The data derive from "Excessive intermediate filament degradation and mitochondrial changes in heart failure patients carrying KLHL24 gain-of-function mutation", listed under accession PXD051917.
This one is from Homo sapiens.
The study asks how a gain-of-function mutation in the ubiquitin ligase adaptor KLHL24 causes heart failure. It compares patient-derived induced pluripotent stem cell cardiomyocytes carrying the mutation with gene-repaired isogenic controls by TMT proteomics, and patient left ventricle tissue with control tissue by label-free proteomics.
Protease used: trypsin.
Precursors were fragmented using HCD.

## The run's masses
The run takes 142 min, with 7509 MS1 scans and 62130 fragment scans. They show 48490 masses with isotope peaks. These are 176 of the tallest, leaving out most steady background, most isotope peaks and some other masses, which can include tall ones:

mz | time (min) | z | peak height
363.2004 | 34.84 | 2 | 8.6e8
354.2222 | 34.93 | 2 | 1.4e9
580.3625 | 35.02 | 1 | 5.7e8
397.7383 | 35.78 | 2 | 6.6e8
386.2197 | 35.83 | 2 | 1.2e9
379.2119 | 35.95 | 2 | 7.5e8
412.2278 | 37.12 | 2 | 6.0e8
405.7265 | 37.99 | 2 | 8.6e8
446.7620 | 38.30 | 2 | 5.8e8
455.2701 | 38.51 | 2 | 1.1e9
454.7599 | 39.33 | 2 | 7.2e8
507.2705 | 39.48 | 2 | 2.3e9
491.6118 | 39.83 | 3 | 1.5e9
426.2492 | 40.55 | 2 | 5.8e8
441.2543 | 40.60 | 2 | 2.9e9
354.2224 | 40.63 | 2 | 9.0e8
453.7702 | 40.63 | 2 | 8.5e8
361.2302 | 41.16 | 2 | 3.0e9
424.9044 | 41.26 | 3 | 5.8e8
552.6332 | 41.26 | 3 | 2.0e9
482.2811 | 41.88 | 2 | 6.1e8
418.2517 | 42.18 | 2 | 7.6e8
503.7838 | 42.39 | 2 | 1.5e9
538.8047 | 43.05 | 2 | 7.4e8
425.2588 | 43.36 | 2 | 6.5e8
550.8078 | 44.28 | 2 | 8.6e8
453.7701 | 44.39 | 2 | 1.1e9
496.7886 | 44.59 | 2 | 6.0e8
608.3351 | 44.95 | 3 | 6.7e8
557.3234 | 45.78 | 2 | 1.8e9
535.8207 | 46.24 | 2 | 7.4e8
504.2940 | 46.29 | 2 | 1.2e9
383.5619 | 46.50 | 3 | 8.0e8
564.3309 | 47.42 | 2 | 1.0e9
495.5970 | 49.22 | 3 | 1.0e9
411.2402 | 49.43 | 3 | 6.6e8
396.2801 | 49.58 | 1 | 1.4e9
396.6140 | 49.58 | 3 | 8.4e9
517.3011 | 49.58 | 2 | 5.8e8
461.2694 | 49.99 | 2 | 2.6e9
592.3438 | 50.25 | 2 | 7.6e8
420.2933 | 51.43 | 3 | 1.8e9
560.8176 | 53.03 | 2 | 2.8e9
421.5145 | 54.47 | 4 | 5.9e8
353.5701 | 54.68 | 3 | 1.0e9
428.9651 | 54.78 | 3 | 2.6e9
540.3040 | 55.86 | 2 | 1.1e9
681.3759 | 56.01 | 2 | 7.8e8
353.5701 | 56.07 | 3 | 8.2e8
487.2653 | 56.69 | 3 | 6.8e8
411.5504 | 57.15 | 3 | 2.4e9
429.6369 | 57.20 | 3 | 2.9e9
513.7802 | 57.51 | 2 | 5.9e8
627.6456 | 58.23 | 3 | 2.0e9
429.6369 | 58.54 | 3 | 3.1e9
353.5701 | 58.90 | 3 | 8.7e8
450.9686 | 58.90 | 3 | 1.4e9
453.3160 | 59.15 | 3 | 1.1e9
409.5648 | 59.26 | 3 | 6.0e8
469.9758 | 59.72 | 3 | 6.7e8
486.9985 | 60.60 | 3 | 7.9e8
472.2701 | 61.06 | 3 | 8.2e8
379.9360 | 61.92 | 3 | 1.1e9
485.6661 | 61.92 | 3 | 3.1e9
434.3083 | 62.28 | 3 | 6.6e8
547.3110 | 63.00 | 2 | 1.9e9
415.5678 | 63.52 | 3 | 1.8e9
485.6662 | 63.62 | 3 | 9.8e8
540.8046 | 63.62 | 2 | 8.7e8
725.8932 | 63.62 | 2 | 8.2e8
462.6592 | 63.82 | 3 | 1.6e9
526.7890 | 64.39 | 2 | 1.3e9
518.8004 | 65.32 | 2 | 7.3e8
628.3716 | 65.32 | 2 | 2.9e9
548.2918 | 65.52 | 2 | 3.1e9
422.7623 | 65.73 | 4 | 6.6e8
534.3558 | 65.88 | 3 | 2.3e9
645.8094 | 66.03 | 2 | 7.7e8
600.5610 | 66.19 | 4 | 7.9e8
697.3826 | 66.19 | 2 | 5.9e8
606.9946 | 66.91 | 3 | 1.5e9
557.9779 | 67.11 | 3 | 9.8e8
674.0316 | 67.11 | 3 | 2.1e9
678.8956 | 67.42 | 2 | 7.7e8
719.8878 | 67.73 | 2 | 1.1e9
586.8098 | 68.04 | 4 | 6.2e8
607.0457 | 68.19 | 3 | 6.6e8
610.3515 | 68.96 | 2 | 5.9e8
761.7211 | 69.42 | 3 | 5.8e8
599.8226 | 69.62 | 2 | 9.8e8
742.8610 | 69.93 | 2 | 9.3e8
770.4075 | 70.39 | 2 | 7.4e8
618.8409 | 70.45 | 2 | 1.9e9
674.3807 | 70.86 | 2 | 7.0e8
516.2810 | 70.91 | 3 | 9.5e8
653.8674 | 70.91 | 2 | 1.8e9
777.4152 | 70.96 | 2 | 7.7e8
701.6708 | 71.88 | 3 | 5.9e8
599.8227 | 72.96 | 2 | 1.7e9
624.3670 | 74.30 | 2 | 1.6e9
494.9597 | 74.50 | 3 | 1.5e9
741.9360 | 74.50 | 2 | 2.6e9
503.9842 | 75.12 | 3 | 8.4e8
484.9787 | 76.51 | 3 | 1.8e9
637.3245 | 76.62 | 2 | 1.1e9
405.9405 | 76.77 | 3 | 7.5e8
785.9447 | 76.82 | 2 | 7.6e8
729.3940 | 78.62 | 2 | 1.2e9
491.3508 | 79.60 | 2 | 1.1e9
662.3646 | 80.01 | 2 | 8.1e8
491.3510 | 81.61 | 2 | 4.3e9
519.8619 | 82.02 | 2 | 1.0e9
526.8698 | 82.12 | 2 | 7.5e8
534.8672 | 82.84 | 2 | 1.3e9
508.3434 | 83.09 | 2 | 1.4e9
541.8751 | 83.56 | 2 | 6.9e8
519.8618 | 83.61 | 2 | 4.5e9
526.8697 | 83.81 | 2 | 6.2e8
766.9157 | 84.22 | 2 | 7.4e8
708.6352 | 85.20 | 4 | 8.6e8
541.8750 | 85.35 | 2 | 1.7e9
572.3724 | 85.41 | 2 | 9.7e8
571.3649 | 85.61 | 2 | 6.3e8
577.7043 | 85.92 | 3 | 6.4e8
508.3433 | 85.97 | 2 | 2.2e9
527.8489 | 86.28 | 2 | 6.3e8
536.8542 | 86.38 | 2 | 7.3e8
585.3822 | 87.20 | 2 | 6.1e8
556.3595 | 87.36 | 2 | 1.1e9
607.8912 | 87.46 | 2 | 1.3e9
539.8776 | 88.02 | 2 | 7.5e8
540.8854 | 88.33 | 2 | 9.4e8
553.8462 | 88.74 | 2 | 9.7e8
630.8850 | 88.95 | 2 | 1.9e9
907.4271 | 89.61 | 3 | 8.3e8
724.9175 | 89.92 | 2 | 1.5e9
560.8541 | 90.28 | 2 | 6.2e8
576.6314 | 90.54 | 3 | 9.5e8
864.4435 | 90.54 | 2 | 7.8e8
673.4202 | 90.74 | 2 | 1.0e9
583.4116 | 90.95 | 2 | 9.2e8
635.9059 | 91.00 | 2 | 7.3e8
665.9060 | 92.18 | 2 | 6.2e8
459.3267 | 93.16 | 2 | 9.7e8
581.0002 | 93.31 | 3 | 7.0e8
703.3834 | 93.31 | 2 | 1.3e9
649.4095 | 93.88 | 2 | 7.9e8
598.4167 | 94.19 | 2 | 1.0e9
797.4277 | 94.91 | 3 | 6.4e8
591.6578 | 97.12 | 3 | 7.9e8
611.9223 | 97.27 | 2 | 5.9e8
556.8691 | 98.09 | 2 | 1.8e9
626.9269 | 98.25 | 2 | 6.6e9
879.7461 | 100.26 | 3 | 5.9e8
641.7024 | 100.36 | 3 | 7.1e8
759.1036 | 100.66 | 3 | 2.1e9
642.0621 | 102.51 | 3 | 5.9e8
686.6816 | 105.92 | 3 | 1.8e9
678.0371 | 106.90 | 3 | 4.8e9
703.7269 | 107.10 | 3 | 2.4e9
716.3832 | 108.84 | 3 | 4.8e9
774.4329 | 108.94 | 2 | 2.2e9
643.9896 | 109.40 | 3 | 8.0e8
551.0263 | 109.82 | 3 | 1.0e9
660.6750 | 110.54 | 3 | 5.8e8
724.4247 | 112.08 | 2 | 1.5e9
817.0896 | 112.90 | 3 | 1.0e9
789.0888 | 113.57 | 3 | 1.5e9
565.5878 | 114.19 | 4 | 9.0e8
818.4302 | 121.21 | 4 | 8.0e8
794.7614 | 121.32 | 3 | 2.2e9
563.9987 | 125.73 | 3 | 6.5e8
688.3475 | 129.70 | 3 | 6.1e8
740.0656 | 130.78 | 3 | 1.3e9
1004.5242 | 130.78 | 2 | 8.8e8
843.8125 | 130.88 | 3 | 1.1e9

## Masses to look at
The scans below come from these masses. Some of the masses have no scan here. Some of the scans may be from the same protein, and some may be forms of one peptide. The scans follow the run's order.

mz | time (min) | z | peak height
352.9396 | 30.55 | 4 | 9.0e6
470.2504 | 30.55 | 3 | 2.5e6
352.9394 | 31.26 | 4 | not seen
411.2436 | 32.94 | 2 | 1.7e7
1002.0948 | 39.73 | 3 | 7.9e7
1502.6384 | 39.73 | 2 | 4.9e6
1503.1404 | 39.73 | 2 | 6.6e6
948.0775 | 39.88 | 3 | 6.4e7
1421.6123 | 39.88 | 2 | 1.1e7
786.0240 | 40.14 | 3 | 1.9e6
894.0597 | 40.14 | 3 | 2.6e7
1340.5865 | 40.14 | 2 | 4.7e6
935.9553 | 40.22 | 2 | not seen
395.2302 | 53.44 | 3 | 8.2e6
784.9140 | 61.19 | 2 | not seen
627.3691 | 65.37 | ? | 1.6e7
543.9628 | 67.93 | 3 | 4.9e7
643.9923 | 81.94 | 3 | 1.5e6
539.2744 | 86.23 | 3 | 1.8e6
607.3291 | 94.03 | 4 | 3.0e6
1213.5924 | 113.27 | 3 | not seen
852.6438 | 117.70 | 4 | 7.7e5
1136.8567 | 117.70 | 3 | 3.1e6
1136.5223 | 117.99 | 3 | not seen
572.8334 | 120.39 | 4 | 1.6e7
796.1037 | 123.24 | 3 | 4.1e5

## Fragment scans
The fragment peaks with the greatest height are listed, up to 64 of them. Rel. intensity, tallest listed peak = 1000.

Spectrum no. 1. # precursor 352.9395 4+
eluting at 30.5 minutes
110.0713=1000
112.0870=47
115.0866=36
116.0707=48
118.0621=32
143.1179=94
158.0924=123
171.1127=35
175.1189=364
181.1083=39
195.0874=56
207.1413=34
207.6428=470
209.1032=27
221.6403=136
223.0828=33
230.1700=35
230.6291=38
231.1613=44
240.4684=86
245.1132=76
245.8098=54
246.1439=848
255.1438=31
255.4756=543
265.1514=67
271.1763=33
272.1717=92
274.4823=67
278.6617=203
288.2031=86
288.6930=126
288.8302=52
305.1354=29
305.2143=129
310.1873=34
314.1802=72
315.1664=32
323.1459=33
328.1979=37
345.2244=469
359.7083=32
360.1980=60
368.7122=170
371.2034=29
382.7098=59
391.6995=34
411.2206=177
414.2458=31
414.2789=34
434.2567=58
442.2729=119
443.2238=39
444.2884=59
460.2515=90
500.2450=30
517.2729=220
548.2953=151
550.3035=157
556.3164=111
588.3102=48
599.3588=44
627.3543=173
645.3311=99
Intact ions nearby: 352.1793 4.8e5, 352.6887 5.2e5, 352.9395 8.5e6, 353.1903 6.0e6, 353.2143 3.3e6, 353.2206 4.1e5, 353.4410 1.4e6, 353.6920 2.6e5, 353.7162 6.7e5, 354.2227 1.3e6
Annotated peaks:
110.0713,immonium H
112.0870,immonium R-NH3
143.1179,int(GL-CO)
158.0924,y1-NH3
171.1127,int(GL)
175.1189,y1
181.1083,int(AH-CO)
195.0874,int(HG)
209.1032,int(AH)
221.6403,b1++
230.6291,y4++
255.4756,b4+++
271.1763,y2-NH3
274.4823,b5+++
278.6617,b2++
288.2031,y2
305.2143,cleaved tag
314.1802,b3++
323.1459,int(NAH)
328.1979,y3-NH3
345.2244,y3
382.7098,b4++
391.6995,y8++
411.2206,b5++
414.2789,a1
442.2729,b1
443.2238,y4-NH3
460.2515,y4
500.2450,y5-NH3
517.2729,y5
556.3164,b2
588.3102,y6
599.3588,a3
627.3543,b3
645.3311,y7
Leading candidate: (tmtpro)-HNAHGAGN(deam)GLR [99%]
Protein: Protein phosphatase 1B (PPM1B, O75688)

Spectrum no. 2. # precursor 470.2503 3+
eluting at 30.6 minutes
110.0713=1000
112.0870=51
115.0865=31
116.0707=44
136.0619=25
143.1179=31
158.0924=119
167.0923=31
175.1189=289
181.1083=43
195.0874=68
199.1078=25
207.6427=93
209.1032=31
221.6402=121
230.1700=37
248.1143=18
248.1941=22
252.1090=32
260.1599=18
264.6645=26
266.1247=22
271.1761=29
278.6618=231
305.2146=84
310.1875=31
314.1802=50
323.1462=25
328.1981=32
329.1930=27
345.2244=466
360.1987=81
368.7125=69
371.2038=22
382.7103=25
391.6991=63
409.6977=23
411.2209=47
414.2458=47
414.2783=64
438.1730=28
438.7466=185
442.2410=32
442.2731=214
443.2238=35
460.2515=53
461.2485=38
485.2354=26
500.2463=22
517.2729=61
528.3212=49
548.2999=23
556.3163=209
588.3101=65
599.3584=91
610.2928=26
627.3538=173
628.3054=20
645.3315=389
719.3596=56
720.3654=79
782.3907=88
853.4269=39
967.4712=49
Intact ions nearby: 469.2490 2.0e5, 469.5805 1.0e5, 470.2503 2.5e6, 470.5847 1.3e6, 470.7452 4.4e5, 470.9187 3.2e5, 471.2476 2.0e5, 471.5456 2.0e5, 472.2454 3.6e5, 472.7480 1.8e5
Same neutral mass as scan 1, at another charge and at about the same time. Recurring here: that scan's b5++, y1, y3, y4, y5, y6, y7 and y8++.
Annotated peaks:
110.0713,immonium H
112.0870,immonium R-NH3
158.0924,y1-NH3
167.0923,int(HG-CO)
175.1189,y1
181.1083,int(AH-CO)
195.0874,int(HG)
209.1032,int(AH)
221.6402,b1++
266.1247,int(AHG)
271.1761,y2-NH3
278.6618,b2++
305.2146,cleaved tag
314.1802,b3++
323.1462,int(NAH)
328.1981,y3-NH3
345.2244,y3
382.7103,b4++
391.6991,y8++
411.2209,b5++
414.2783,a1
442.2410,y4-H2O
442.2731,b1
443.2238,y4-NH3
460.2515,y4
500.2463,y5-NH3
517.2729,y5
528.3212,a2
556.3163,b2
588.3101,y6
599.3584,a3
627.3538,b3
628.3054,y7-NH3
645.3315,y7
782.3907,y8
853.4269,y9
967.4712,y10
Leading candidate: (tmtpro)-HNAHGAGN(deam)GLR [99%]
Protein: Protein phosphatase 1B (PPM1B, O75688)

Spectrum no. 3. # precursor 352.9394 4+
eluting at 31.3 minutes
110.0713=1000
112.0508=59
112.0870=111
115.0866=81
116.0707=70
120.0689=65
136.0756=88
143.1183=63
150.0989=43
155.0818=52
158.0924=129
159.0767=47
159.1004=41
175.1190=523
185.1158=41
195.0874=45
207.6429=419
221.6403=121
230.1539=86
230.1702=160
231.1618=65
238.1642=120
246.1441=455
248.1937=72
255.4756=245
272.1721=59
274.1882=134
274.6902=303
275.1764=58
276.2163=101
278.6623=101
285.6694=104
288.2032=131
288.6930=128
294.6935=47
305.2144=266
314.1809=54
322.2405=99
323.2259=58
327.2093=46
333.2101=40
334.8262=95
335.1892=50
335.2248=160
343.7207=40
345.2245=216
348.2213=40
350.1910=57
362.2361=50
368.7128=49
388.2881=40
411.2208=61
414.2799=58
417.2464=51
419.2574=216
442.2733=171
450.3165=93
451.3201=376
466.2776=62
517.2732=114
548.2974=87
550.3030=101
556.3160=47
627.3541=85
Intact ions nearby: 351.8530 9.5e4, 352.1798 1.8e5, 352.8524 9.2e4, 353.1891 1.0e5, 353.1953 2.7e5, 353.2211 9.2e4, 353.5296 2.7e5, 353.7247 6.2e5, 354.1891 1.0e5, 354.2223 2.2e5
The same precursor as scan 1. Shared peaks include that scan's b3, b3++, b4+++, b5++, y1, y2, y3 and y5.
Annotated peaks:
110.0713,immonium H
112.0870,immonium R-NH3
158.0924,y1-NH3
175.1190,y1
221.6403,b1++
255.4756,b4+++
278.6623,b2++
288.2032,y2
305.2144,cleaved tag
314.1809,b3++
345.2245,y3
411.2208,b5++
414.2799,a1
442.2733,b1
517.2732,y5
556.3160,b2
627.3541,b3
Leading candidate: (tmtpro)-HNAHGAGN(deam)GLR [98%]
Protein: Protein phosphatase 1B (PPM1B, O75688)

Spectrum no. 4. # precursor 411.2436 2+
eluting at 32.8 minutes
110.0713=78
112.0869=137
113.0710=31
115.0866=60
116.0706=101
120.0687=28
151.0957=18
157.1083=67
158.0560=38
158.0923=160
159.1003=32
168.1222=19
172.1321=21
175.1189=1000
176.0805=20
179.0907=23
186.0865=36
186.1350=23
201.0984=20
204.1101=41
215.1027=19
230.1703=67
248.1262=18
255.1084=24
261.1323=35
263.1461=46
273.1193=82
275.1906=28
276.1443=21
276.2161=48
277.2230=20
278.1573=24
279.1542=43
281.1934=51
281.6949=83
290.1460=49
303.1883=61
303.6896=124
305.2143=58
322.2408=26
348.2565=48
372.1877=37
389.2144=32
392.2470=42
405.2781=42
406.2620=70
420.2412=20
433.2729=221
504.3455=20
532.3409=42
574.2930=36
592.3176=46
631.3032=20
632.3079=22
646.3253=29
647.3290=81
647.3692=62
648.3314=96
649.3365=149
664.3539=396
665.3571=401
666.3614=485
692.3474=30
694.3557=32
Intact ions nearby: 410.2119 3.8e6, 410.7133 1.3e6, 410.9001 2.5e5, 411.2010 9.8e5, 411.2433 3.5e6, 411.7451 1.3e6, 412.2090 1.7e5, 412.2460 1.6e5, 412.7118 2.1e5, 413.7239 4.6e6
Annotated peaks: no assignments
Leading candidate: unassigned

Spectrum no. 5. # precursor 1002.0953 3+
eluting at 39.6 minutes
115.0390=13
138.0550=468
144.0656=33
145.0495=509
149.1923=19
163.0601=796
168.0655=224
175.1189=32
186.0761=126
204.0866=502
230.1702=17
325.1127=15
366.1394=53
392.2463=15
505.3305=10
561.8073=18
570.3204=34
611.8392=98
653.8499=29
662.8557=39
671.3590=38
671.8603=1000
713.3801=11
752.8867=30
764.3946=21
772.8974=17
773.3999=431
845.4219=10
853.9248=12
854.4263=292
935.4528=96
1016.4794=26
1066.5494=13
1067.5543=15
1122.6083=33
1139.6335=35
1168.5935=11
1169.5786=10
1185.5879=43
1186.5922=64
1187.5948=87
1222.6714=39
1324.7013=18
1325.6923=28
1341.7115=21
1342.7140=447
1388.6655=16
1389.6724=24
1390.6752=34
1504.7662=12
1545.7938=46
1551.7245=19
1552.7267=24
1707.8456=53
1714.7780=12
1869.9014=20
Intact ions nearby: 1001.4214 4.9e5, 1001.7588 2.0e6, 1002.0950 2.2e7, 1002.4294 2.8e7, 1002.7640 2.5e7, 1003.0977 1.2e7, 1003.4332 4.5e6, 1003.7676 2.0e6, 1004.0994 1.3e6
Annotated peaks:
138.0550,oxonium HexNAc fragment
144.0656,oxonium HexNAc fragment
168.0655,oxonium HexNAc-2H2O
175.1189,y1
186.0761,oxonium HexNAc-H2O
204.0866,oxonium HexNAc
366.1394,oxonium HexHexNAc
392.2463,b1
505.3305,b2
570.3204,Y0++
671.8603,Y1++
773.3999,Y2++
854.4263,Y3++
935.4528,Y4++
1016.4794,Y5++
1139.6335,Y0
1342.7140,Y1
1545.7938,Y2
1707.8456,Y3
1869.9014,Y4
Leading candidate: (tmtpro)-SLSN(HexNAc2Hex9)STAR [90%]
Protein: Serpin H1 (SERPINH1, P50454)

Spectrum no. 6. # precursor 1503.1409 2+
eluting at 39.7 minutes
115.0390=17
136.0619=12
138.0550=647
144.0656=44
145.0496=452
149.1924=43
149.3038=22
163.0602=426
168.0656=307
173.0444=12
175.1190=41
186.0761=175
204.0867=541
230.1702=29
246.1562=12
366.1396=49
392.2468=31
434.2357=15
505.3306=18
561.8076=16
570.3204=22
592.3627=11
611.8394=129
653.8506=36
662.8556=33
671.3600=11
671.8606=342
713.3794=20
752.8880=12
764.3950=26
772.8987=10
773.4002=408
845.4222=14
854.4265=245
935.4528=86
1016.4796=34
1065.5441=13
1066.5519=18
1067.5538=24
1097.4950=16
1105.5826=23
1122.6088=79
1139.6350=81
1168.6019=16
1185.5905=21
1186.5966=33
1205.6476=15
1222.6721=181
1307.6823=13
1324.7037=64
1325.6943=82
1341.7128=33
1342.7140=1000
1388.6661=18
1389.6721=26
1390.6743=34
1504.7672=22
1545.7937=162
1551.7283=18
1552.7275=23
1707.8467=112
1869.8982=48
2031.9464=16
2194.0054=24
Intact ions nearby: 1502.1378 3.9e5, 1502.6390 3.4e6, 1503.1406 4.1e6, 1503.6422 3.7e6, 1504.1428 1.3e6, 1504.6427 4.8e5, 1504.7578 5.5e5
Annotated peaks:
138.0550,oxonium HexNAc fragment
144.0656,oxonium HexNAc fragment
168.0656,oxonium HexNAc-2H2O
175.1190,y1
186.0761,oxonium HexNAc-H2O
204.0867,oxonium HexNAc
246.1562,y2
366.1396,oxonium HexHexNAc
392.2468,b1
434.2357,y4
505.3306,b2
570.3204,Y0++
592.3627,b3
671.8606,Y1++
773.4002,Y2++
854.4265,Y3++
935.4528,Y4++
1016.4796,Y5++
1139.6350,Y0
1342.7140,Y1
1545.7937,Y2
1707.8467,Y3
1869.8982,Y4
2031.9464,Y5
Leading candidate: (tmtpro)-SLSN(HexNAc2Hex9)STAR at M+1 [90%]
Protein: Serpin H1 (SERPINH1, P50454)

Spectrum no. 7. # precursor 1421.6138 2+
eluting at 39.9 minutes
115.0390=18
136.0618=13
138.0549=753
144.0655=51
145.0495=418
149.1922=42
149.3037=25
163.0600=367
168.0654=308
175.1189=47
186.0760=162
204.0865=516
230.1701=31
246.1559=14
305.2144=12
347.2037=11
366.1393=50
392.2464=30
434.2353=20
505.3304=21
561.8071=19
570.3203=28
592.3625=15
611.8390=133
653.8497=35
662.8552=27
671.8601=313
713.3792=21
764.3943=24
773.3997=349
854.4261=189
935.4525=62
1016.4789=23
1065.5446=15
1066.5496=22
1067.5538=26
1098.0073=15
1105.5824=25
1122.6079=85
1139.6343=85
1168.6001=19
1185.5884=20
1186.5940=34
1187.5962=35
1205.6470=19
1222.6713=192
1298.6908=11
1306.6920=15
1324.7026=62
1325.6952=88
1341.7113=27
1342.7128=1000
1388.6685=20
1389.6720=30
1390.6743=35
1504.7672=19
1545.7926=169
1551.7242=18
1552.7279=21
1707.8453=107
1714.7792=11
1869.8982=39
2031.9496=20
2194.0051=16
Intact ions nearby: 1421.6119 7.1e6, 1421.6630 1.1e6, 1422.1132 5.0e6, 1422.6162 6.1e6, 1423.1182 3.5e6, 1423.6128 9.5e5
Annotated peaks:
138.0549,oxonium HexNAc fragment
144.0655,oxonium HexNAc fragment
168.0654,oxonium HexNAc-2H2O
175.1189,y1
186.0760,oxonium HexNAc-H2O
204.0865,oxonium HexNAc
246.1559,y2
305.2144,cleaved tag
347.2037,y3
366.1393,oxonium HexHexNAc
392.2464,b1
434.2353,y4
505.3304,b2
570.3203,Y0++
592.3625,b3
671.8601,Y1++
773.3997,Y2++
854.4261,Y3++
935.4525,Y4++
1016.4789,Y5++
1139.6343,Y0
1342.7128,Y1
1545.7926,Y2
1707.8453,Y3
1869.8982,Y4
2031.9496,Y5
Leading candidate: (tmtpro)-SLSN(HexNAc2Hex8)STAR [90%]
Protein: Serpin H1 (SERPINH1, P50454)

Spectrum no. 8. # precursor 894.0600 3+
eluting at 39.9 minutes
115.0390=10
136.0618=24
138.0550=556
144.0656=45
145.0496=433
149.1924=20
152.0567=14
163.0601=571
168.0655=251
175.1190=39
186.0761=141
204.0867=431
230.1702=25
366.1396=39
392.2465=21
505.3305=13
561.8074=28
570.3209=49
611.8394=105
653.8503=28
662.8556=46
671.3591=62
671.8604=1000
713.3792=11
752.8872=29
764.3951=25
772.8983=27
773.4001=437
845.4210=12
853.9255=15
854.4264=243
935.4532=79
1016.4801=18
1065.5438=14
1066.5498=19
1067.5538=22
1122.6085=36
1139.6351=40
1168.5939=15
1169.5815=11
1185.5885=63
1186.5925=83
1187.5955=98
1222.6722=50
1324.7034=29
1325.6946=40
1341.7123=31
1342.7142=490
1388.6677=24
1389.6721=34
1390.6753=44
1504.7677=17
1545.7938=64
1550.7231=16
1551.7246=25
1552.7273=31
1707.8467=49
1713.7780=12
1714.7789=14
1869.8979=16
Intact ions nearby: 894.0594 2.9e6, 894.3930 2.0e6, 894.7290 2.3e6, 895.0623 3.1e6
Annotated peaks:
138.0550,oxonium HexNAc fragment
144.0656,oxonium HexNAc fragment
168.0655,oxonium HexNAc-2H2O
175.1190,y1
186.0761,oxonium HexNAc-H2O
204.0867,oxonium HexNAc
366.1396,oxonium HexHexNAc
392.2465,b1
505.3305,b2
570.3209,Y0++
671.8604,Y1++
773.4001,Y2++
854.4264,Y3++
935.4532,Y4++
1016.4801,Y5++
1139.6351,Y0
1342.7142,Y1
1545.7938,Y2
1707.8467,Y3
1869.8979,Y4
Leading candidate: (tmtpro)-SLSN(HexNAc2Hex7)STAR [90%]
Protein: Serpin H1 (SERPINH1, P50454)

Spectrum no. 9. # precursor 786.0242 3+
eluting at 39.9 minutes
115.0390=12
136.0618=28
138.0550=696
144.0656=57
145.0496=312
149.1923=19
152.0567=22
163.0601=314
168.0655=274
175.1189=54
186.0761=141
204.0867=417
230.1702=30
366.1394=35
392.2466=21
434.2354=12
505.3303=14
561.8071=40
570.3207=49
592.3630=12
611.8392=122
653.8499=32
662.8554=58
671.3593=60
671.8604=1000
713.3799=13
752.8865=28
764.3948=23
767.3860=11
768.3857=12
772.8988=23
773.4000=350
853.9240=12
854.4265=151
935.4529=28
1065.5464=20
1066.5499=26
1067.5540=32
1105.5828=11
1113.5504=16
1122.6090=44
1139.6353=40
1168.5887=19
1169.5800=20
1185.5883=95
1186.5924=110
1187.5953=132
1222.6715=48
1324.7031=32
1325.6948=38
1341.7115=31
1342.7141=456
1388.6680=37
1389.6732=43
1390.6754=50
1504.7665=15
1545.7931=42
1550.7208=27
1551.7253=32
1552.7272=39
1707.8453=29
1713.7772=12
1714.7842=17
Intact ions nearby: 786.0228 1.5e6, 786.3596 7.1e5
Annotated peaks:
138.0550,oxonium HexNAc fragment
144.0656,oxonium HexNAc fragment
168.0655,oxonium HexNAc-2H2O
175.1189,y1
186.0761,oxonium HexNAc-H2O
204.0867,oxonium HexNAc
366.1394,oxonium HexHexNAc
392.2466,b1
434.2354,y4
505.3303,b2
570.3207,Y0++
592.3630,b3
671.8604,Y1++
773.4000,Y2++
854.4265,Y3++
935.4529,Y4++
1139.6353,Y0
1342.7141,Y1
1545.7931,Y2
1707.8453,Y3
Leading candidate: (tmtpro)-SLSN(HexNAc2Hex5)STAR [90%]
Protein: Serpin H1 (SERPINH1, P50454)

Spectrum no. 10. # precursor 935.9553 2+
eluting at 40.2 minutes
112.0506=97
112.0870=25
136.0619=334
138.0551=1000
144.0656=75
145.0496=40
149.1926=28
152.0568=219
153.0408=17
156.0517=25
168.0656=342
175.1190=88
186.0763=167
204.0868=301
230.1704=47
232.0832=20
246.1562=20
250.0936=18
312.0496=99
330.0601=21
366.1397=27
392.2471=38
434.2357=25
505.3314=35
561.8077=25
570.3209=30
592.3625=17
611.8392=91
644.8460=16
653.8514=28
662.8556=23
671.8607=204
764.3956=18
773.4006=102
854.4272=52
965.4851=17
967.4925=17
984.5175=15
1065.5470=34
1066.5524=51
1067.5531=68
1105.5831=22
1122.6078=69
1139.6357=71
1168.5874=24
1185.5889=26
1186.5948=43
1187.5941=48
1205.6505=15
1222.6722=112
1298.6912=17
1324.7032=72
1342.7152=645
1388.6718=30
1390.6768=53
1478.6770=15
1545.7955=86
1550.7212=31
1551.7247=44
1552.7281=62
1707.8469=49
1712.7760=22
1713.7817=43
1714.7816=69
Annotated peaks:
112.0870,immonium R-NH3
138.0551,oxonium HexNAc fragment
144.0656,oxonium HexNAc fragment
168.0656,oxonium HexNAc-2H2O
175.1190,y1
186.0763,oxonium HexNAc-H2O
204.0868,oxonium HexNAc
246.1562,y2
366.1397,oxonium HexHexNAc
392.2471,b1
434.2357,y4
505.3314,b2
570.3209,Y0++
592.3625,b3
671.8607,Y1++
773.4006,Y2++
854.4272,Y3++
1139.6357,Y0
1342.7152,Y1
1545.7955,Y2
1707.8469,Y3
Leading candidate: (tmtpro)-SLSN(HexNAc2Hex2)STAR at M+1 [90%]
Protein: Serpin H1 (SERPINH1, P50454)

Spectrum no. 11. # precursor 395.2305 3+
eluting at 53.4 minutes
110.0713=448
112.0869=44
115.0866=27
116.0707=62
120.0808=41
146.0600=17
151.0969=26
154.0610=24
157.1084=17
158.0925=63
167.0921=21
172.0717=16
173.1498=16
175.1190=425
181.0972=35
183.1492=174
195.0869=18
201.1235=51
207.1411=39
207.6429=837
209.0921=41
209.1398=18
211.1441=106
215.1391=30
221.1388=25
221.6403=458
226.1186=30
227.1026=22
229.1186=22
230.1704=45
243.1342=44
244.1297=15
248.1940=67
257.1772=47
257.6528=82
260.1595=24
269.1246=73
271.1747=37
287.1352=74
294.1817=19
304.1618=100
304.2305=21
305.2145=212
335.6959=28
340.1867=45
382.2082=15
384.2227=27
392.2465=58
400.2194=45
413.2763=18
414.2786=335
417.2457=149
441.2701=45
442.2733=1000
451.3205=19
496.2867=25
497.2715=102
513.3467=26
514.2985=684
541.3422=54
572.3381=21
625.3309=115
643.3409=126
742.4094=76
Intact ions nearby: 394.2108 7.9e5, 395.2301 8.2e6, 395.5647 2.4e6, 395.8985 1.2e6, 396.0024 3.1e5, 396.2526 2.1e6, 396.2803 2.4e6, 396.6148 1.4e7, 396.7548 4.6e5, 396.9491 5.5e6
Annotated peaks:
110.0713,immonium H
112.0869,immonium R-NH3
157.1084,y1-H2O
158.0925,y1-NH3
175.1190,y1
183.1492,int(PL-CO)
201.1235,int(VE-CO)
209.0921,int(EP-H2O)
211.1441,int(PL)
215.1391,int(LE-CO)
221.6403,b1++
227.1026,int(EP)
229.1186,int(VE)
243.1342,int(LE)
257.6528,y4++
271.1747,b2++
287.1352,y2-NH3
304.1618,y2
305.2145,cleaved tag
335.6959,b3++
340.1867,int(EPL)
384.2227,b4++
400.2194,y3-NH3
414.2786,a1
417.2457,y3
442.2733,b1
496.2867,y4-H2O
497.2715,y4-NH3
513.3467,a2
514.2985,y4
541.3422,b2
625.3309,y5-H2O
643.3409,y5
742.4094,y6
Leading candidate: (tmtpro)-HVEPLER [99%]
Protein: Serpin H1 (SERPINH1, P50454)

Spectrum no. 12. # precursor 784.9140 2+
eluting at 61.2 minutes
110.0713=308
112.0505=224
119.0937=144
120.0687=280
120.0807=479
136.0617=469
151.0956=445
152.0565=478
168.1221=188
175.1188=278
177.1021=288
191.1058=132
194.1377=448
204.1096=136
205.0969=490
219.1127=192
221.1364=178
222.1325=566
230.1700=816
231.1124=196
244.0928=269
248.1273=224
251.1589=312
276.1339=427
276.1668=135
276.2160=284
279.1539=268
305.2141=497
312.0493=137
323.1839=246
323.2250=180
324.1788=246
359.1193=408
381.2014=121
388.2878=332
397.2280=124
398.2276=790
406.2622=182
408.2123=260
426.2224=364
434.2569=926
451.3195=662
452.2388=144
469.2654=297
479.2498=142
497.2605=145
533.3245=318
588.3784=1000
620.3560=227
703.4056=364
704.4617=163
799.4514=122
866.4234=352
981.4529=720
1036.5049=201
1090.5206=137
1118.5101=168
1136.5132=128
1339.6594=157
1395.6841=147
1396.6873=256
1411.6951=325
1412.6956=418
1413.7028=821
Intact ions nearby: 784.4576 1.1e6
Annotated peaks:
110.0713,immonium H
305.2141,cleaved tag
406.2622,a1
434.2569,b1
451.3195,y1
533.3245,b2
588.3784,y2
620.3560,b3
703.4056,y3
866.4234,b5
981.4529,b6
1036.5049,y6
1090.5206,a7
1118.5101,b7
Leading candidate: (tmtpro)-EVSMDDHK(tmtpro) [98%]
Protein: Sodium/potassium-transporting ATPase subunit alpha-1 (ATP1A1, P05023)

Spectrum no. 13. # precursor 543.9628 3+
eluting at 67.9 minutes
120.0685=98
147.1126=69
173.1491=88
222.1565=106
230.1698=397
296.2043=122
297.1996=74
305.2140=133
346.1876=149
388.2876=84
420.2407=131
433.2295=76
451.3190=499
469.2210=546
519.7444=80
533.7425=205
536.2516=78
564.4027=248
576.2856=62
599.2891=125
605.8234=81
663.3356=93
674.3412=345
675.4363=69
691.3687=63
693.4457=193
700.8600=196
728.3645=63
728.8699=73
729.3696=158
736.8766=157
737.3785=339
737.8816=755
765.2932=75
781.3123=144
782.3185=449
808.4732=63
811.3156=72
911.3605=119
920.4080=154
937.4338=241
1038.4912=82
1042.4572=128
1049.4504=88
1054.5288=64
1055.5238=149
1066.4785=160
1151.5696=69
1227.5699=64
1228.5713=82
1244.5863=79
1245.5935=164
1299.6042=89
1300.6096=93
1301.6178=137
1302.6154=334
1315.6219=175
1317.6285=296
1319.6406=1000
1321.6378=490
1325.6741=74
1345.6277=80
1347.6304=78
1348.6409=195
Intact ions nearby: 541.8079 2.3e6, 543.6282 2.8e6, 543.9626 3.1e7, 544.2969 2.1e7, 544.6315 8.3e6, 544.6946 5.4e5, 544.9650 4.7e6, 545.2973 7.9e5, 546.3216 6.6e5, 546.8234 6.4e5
Annotated peaks:
305.2140,cleaved tag
346.1876,b3++
420.2407,b1
451.3190,y1
469.2210,b5++
533.7425,b6++
564.4027,y2
605.8234,y7++
674.3412,b3-NH3
675.4363,y3-H2O
691.3687,b3
693.4457,y3
808.4732,y4
920.4080,b5-NH3
937.4338,b5
1049.4504,b6-NH3
1066.4785,b6
Leading candidate: (tmtpro)-DRDMDELK(tmtpro) [99%]
Protein: Sodium/potassium-transporting ATPase subunit alpha-1 (ATP1A1, P05023)

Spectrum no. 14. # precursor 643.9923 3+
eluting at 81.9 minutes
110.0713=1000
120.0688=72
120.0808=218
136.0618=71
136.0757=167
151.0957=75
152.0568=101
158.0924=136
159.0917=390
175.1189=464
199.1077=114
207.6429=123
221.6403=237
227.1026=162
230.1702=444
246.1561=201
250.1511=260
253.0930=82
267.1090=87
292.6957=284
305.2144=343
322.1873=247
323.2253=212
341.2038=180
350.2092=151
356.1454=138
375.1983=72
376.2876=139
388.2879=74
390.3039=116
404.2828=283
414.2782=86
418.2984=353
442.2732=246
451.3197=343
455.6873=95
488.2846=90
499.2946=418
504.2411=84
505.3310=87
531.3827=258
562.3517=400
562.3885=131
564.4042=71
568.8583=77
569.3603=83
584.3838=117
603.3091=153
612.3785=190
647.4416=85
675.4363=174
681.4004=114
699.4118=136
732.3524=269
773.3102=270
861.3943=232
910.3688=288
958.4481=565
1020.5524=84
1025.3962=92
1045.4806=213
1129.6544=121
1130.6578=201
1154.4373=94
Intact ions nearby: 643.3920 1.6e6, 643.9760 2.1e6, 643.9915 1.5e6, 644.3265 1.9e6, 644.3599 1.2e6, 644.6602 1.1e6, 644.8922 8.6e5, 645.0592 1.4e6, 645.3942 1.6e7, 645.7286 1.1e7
Annotated peaks:
110.0713,immonium H
158.0924,y1-NH3
159.0917,immonium W
175.1189,y1
199.1077,int(PE-CO)
221.6403,b1++
227.1026,int(PE)
246.1561,y2
250.1511,b2++
305.2144,cleaved tag
341.2038,b4-H2O++
350.2092,b4++
356.1454,int(PEE)
375.1983,y3
414.2782,a1
442.2732,b1
499.2946,b2
504.2411,y4
584.3838,a3
603.3091,y5
612.3785,b3
681.4004,b4-H2O
699.4118,b4
732.3524,y6
861.3943,y7
958.4481,y8
1045.4806,y9
Leading candidate: (tmtpro)-HGISWSPEEVEEAR [99%]
Protein: Zinc fingers and homeoboxes protein 2 (ZHX2, Q9Y6X8)

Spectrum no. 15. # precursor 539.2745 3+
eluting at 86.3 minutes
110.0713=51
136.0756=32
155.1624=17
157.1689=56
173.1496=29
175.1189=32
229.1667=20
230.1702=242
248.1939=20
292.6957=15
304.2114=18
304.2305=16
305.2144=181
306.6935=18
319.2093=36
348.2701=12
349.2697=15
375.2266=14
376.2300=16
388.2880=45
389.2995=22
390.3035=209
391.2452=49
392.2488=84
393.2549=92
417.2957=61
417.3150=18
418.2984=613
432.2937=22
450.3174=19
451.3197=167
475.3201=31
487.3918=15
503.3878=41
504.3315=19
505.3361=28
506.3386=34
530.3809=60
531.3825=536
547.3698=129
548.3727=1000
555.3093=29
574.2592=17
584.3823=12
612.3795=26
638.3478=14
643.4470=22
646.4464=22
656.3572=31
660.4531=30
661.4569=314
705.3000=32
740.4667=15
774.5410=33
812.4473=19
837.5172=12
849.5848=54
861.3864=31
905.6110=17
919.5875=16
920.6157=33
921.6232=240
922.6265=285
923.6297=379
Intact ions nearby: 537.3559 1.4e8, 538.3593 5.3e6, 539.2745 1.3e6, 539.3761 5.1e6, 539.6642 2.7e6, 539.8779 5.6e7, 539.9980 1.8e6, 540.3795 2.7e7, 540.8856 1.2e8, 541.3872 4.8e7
Annotated peaks:
110.0713,immonium H
136.0756,immonium Y
175.1189,y1
305.2144,cleaved tag
392.2488,b1
555.3093,b2
574.2592,y4
638.3478,b3-H2O
656.3572,b3
705.3000,y5
812.4473,b5
861.3864,y7
Leading candidate: (tmtpro)-SYTVGVMMMHR [90%]
Protein: Serpin H1 (SERPINH1, P50454)

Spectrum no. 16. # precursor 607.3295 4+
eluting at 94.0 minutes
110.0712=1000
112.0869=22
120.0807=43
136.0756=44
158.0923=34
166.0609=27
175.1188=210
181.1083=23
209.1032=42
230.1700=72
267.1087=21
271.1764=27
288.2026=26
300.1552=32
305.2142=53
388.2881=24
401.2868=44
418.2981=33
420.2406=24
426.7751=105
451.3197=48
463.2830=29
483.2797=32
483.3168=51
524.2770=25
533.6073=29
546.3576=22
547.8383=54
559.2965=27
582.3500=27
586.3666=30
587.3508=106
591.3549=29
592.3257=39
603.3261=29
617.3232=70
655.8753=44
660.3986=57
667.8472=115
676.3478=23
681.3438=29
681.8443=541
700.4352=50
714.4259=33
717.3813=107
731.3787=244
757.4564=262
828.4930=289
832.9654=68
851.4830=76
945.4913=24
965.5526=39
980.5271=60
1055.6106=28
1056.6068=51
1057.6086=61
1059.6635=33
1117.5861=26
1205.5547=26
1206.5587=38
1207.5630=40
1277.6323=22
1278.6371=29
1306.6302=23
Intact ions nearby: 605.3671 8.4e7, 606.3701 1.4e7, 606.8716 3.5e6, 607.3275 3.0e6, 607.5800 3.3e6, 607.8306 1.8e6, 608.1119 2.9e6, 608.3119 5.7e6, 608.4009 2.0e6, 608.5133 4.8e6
Annotated peaks:
110.0712,immonium H
112.0869,immonium R-NH3
158.0923,y1-NH3
175.1188,y1
181.1083,int(HA-CO)
209.1032,int(HA)
271.1764,y2-NH3
288.2026,y2
300.1552,int(LGE)
305.2142,cleaved tag
401.2868,y3
463.2830,b2
483.2797,y9++
533.6073,b11+++
587.3508,y5
592.3257,b3
617.3232,b8++
681.8443,b9++
700.4352,y6
731.3787,b10++
757.4564,y7
828.4930,y8
965.5526,y9
1117.5861,b18-H2O++
Leading candidate: (tmtpro)-SAEQLRDEEVHAGLGELLR [99%]
Protein: Serpin H1 (SERPINH1, P50454)

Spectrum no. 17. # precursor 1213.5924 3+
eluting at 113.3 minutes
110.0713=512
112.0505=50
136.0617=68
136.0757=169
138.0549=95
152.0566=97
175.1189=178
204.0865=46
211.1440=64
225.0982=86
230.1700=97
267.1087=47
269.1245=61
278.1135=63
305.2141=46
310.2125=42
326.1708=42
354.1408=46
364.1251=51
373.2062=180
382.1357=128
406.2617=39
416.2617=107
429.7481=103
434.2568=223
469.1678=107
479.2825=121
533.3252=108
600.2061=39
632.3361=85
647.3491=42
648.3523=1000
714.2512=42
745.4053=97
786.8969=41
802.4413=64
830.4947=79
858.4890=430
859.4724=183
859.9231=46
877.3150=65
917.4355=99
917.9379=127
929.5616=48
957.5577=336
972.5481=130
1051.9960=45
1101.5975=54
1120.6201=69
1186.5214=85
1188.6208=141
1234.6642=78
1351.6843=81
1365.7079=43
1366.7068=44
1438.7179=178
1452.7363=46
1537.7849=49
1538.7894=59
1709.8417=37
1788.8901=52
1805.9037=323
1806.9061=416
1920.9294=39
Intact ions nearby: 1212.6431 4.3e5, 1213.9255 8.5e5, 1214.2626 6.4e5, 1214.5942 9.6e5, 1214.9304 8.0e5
Annotated peaks:
110.0713,immonium H
136.0757,immonium Y
175.1189,y1
211.1440,int(PL)
225.0982,int(SH)
267.1087,int(HE)
269.1245,int(PGN)
278.1135,int(YN)
305.2141,cleaved tag
310.2125,int(PLV)
326.1708,int(DPL)
354.1408,int(SHE)
364.1251,int(HED-H2O)
382.1357,int(HED)
406.2617,a1
416.2617,y3
434.2568,b1
469.1678,int(SHED)
533.3252,b2
632.3361,y5
648.3523,b3
745.4053,b4
802.4413,y7
830.4947,a5
858.4890,b5
859.9231,b12++
917.4355,b13++
917.9379,b13++ iso1
929.5616,a6
957.5577,b6
972.5481,y9
1101.5975,y10
1120.6201,b7
1188.6208,y11
1234.6642,b8
1351.6843,y12
1365.7079,b9
1366.7068,b9 iso1
1438.7179,y13
1452.7363,b10
1537.7849,y14
1538.7894,y14 iso1
1788.8901,y17-NH3
1805.9037,y17
1806.9061,y17 iso1
1920.9294,y18
Leading candidate: (tmtpro)-EVDPLVYNMSHEDPGNVSYSEIGGLSEQIR [99%]
Protein: 26S proteasome regulatory subunit 10B (PSMC6, P62333)

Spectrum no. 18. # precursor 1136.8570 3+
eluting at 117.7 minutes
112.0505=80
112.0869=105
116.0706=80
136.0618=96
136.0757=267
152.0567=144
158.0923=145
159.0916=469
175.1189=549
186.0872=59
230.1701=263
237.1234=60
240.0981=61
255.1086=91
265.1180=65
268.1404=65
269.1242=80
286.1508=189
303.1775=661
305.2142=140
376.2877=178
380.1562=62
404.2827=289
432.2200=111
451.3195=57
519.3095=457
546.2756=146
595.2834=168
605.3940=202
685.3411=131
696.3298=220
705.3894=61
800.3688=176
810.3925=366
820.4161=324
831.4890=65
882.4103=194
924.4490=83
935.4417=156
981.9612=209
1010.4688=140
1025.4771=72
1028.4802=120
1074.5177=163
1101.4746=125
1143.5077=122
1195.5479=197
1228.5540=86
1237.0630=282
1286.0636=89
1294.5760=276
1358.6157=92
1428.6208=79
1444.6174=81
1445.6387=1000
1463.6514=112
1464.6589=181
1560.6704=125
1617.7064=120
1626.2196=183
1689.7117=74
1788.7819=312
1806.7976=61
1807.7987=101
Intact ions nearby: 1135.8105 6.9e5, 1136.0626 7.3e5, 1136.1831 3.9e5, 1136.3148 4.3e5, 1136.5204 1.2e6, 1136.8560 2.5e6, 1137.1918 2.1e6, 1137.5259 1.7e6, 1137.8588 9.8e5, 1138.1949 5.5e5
Annotated peaks:
112.0869,immonium R-NH3
136.0757,immonium Y
158.0923,y1-NH3
159.0916,immonium W
175.1189,y1
186.0872,int(GQ)
237.1234,int(TY-CO)
265.1180,int(TY)
286.1508,y2-NH3
303.1775,y2
305.2142,cleaved tag
376.2877,a1
404.2827,b1
432.2200,y3
519.3095,b2
546.2756,b6++
595.2834,y4
696.3298,y5
705.3894,b3
810.3925,b10++
820.4161,b4
882.4103,y6
924.4490,b12++
935.4417,b5
981.9612,b13++
1010.4688,y7
1025.4771,b14++
1074.5177,b6-NH3
1195.5479,y9
1228.5540,y19-NH3++
1237.0630,y19++
1286.0636,y20-NH3++
1294.5760,y20++
1358.6157,y10
1428.6208,y11-NH3
1445.6387,y11
1560.6704,y12
1689.7117,y13
1788.7819,y14
Leading candidate: (tmtpro)-VDWDDRWINDVEDSYGQQWTYEQR at M+1 [99%]
Protein: Sodium/potassium-transporting ATPase subunit alpha-1 (ATP1A1, P05023)

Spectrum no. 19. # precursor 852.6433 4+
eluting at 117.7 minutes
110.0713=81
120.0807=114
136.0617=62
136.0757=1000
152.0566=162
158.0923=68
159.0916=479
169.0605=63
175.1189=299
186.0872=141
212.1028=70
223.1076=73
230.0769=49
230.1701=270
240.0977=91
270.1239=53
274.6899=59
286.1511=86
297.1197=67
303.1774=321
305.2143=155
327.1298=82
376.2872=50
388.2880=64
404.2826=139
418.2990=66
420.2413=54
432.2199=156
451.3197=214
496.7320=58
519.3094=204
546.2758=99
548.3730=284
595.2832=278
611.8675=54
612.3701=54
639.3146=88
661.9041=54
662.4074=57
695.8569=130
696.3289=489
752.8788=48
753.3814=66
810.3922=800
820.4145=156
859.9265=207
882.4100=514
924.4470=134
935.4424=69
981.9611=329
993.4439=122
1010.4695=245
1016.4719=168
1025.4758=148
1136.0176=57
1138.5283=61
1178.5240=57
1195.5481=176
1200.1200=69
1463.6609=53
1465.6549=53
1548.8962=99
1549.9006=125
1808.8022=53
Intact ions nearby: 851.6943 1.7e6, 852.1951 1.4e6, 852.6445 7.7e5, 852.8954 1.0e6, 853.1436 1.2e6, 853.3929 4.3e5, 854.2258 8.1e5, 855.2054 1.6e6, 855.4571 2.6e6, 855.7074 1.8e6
Annotated peaks:
136.0757,immonium Y
158.0923,y1-NH3
159.0916,immonium W
175.1189,y1
186.0872,int(GQ)
230.0769,int(ND)
286.1511,y2-NH3
303.1774,y2
305.2143,cleaved tag
376.2872,a1
404.2826,b1
432.2199,y3
496.7320,y7-H2O++
519.3094,b2
546.2758,b6++
595.2832,y4
639.3146,b7++
695.8569,b8++
696.3289,y5
752.8788,b9++
753.3814,b9++ iso1
810.3922,b10++
820.4145,b4
859.9265,b11++
882.4100,y6
924.4470,b12++
935.4424,b5
981.9611,b13++
993.4439,y7-NH3
1010.4695,y7
1016.4719,b14-H2O++
1025.4758,b14++
1138.5283,y8
1178.5240,y9-NH3
1195.5481,y9
Leading candidate: (tmtpro)-VDWDDRWINDVEDSYGQQWTYEQR [99%]
Protein: Sodium/potassium-transporting ATPase subunit alpha-1 (ATP1A1, P05023)

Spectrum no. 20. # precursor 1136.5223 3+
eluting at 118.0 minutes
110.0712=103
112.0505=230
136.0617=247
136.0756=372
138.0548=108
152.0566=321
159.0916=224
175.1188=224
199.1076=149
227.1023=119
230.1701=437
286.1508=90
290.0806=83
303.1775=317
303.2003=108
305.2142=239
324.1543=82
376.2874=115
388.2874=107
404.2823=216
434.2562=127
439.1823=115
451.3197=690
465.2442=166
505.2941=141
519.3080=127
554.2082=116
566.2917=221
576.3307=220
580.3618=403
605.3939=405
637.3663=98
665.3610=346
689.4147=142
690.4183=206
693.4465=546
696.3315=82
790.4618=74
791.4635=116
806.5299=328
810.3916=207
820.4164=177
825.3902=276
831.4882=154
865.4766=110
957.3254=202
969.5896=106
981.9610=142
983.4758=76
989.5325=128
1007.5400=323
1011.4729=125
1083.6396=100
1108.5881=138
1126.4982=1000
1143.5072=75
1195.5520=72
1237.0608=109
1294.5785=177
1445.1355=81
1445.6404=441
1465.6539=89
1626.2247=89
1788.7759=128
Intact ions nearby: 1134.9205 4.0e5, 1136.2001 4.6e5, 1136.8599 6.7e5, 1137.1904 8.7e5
The same neutral mass as scan 19, at another charge and at about the same time. The peaks in common include that scan's b2, b4, b10++, b13++, y1, y2, y5 and y9.
Annotated peaks:
136.0756,immonium Y
159.0916,immonium W
175.1188,y1
286.1508,y2-NH3
303.1775,y2
305.2142,cleaved tag
376.2874,a1
404.2823,b1
519.3080,b2
696.3315,y5
810.3916,b10++
820.4164,b4
981.9610,b13++
1195.5520,y9
1237.0608,y19++
1294.5785,y20++
1445.1355,y22++
1445.6404,y11
1788.7759,y14
Leading candidate: (tmtpro)-VDWDDRWINDVEDSYGQQWTYEQR [90%]
Protein: Sodium/potassium-transporting ATPase subunit alpha-1 (ATP1A1, P05023)

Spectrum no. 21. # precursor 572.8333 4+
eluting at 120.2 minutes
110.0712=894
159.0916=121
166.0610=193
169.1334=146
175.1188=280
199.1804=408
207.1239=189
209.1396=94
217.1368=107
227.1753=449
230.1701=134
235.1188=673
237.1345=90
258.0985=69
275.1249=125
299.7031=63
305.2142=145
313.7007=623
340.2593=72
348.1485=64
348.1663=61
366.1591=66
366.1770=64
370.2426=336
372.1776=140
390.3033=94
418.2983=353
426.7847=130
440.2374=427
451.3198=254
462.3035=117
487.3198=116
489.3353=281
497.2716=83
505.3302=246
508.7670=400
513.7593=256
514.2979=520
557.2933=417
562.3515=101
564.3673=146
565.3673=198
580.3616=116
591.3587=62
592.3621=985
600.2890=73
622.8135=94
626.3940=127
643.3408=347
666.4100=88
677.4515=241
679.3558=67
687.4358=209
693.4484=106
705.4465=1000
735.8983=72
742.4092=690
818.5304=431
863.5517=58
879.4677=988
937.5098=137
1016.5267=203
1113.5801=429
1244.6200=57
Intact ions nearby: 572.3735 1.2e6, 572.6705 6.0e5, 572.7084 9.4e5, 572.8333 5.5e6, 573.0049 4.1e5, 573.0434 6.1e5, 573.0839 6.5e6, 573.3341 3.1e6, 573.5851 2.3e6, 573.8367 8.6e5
Against scan 11, the neutral mass is about 1104.63 Da heavier. Shared peaks include scan 11's y1, y4, y5 and y6.
Annotated peaks:
110.0712,immonium H
175.1188,y1
199.1804,int(LI-CO)
207.1239,int(PH-CO)
209.1396,int(HV-CO)
227.1753,int(LI)
235.1188,int(PH)
237.1345,int(HV)
275.1249,int(HH)
305.2142,cleaved tag
340.2593,int(LII)
348.1663,int(HVE-H2O)
366.1591,int(MPH)
366.1770,int(HVE)
372.1776,int(PHH)
390.3033,a1
418.2983,b1
440.2374,y7++
487.3198,b2-H2O
497.2716,y4-NH3
505.3302,b2
508.7670,y8++
514.2979,y4
557.2933,y9++
564.3673,a3
592.3621,b3
600.2890,int(PHHVE)
622.8135,y10++
643.3408,y5
677.4515,a4
679.3558,y11++
687.4358,b4-H2O
705.4465,b4
735.8983,y12++
742.4092,y6
818.5304,b5
879.4677,y7
1016.5267,y8
1113.5801,y9
1244.6200,y10
Leading candidate: (tmtpro)-LSSLIILMPHHVEPLER [99%]
Protein: Serpin H1 (SERPINH1, P50454)

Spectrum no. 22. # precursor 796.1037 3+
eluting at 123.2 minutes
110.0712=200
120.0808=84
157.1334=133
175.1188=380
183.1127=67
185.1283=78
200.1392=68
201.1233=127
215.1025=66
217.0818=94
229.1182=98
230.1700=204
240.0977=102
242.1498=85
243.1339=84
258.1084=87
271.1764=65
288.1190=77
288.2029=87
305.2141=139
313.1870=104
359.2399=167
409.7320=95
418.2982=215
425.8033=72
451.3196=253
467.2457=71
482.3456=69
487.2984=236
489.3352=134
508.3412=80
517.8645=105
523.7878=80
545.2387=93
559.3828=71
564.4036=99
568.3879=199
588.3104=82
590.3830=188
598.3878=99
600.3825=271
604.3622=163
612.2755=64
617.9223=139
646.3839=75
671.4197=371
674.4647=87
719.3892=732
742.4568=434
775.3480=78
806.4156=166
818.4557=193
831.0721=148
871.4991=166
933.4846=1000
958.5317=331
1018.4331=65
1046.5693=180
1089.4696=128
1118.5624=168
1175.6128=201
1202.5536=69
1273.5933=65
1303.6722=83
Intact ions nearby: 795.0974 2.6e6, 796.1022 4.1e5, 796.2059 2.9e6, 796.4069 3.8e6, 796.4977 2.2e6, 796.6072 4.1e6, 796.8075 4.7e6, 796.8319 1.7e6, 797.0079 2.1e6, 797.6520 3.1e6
Annotated peaks: no assignments
Leading candidate: no peptide assigned
Seems to contain ions of: (tmtpro)-LADDVDLEQVANETHGHVGADLAALC(cam)SEAALQAIR (5+, m/z 796.21): y1 175.1188, y2 288.2029, y3 359.2399, y4 487.2984, b2 489.3352, y5 600.3825, b3 604.3622, y6 671.4197, b4 719.3892, y7 742.4568, b5 818.4557, y8 871.4991, b6 933.4846, y9 958.5317, b7 1046.5693, y10 1118.5624, b8 1175.6128, b9 1303.6722

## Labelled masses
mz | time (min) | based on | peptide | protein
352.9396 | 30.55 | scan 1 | (tmtpro)-HNAHGAGN(deam)GLR | PPM1B
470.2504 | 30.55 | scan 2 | (tmtpro)-HNAHGAGN(deam)GLR | PPM1B
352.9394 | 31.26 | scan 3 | (tmtpro)-HNAHGAGN(deam)GLR | PPM1B
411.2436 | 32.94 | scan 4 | not assigned | -
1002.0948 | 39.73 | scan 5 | (tmtpro)-SLSN(HexNAc2Hex9)STAR | SERPINH1
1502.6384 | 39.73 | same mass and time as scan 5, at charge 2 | (tmtpro)-SLSN(HexNAc2Hex9)STAR | SERPINH1
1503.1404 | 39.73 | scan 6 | (tmtpro)-SLSN(HexNAc2Hex9)STAR at M+1 | SERPINH1
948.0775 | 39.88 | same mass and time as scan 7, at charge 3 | (tmtpro)-SLSN(HexNAc2Hex8)STAR | SERPINH1
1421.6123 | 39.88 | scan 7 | (tmtpro)-SLSN(HexNAc2Hex8)STAR | SERPINH1
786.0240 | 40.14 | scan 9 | (tmtpro)-SLSN(HexNAc2Hex5)STAR | SERPINH1
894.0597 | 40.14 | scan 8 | (tmtpro)-SLSN(HexNAc2Hex7)STAR | SERPINH1
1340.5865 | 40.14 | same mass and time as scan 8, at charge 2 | (tmtpro)-SLSN(HexNAc2Hex7)STAR | SERPINH1
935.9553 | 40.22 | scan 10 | (tmtpro)-SLSN(HexNAc2Hex2)STAR at M+1 | SERPINH1
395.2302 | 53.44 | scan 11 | (tmtpro)-HVEPLER | SERPINH1
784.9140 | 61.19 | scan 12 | (tmtpro)-EVSMDDHK(tmtpro) | ATP1A1
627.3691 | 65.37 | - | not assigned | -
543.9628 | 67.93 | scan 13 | (tmtpro)-DRDMDELK(tmtpro) | ATP1A1
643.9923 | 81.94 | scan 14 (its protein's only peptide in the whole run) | (tmtpro)-HGISWSPEEVEEAR | ZHX2 (rests on one peptide)
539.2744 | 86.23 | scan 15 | (tmtpro)-SYTVGVMMMHR | SERPINH1
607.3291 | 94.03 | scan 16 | (tmtpro)-SAEQLRDEEVHAGLGELLR | SERPINH1
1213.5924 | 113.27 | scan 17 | (tmtpro)-EVDPLVYNMSHEDPGNVSYSEIGGLSEQIR | PSMC6
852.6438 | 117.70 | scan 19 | (tmtpro)-VDWDDRWINDVEDSYGQQWTYEQR | ATP1A1
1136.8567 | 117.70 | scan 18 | (tmtpro)-VDWDDRWINDVEDSYGQQWTYEQR at M+1 | ATP1A1
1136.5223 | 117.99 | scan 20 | (tmtpro)-VDWDDRWINDVEDSYGQQWTYEQR | ATP1A1
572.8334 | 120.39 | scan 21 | (tmtpro)-LSSLIILMPHHVEPLER | SERPINH1
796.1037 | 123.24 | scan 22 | not assigned | -

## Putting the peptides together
- Scans 5, 6, 7, 8, 9, 10, 11, 15, 16 and 21: 5 peptides of Serpin H1 (SERPINH1, P50454). These scans cover residues 98-124, 229-239 and 264-280 of its 418 residues.
- Scans 12, 13, 18, 19 and 20: 3 peptides of Sodium/potassium-transporting ATPase subunit alpha-1 (ATP1A1, P05023). These scans cover residues 29-36, 38-45 and 888-911 of its 1023 residues.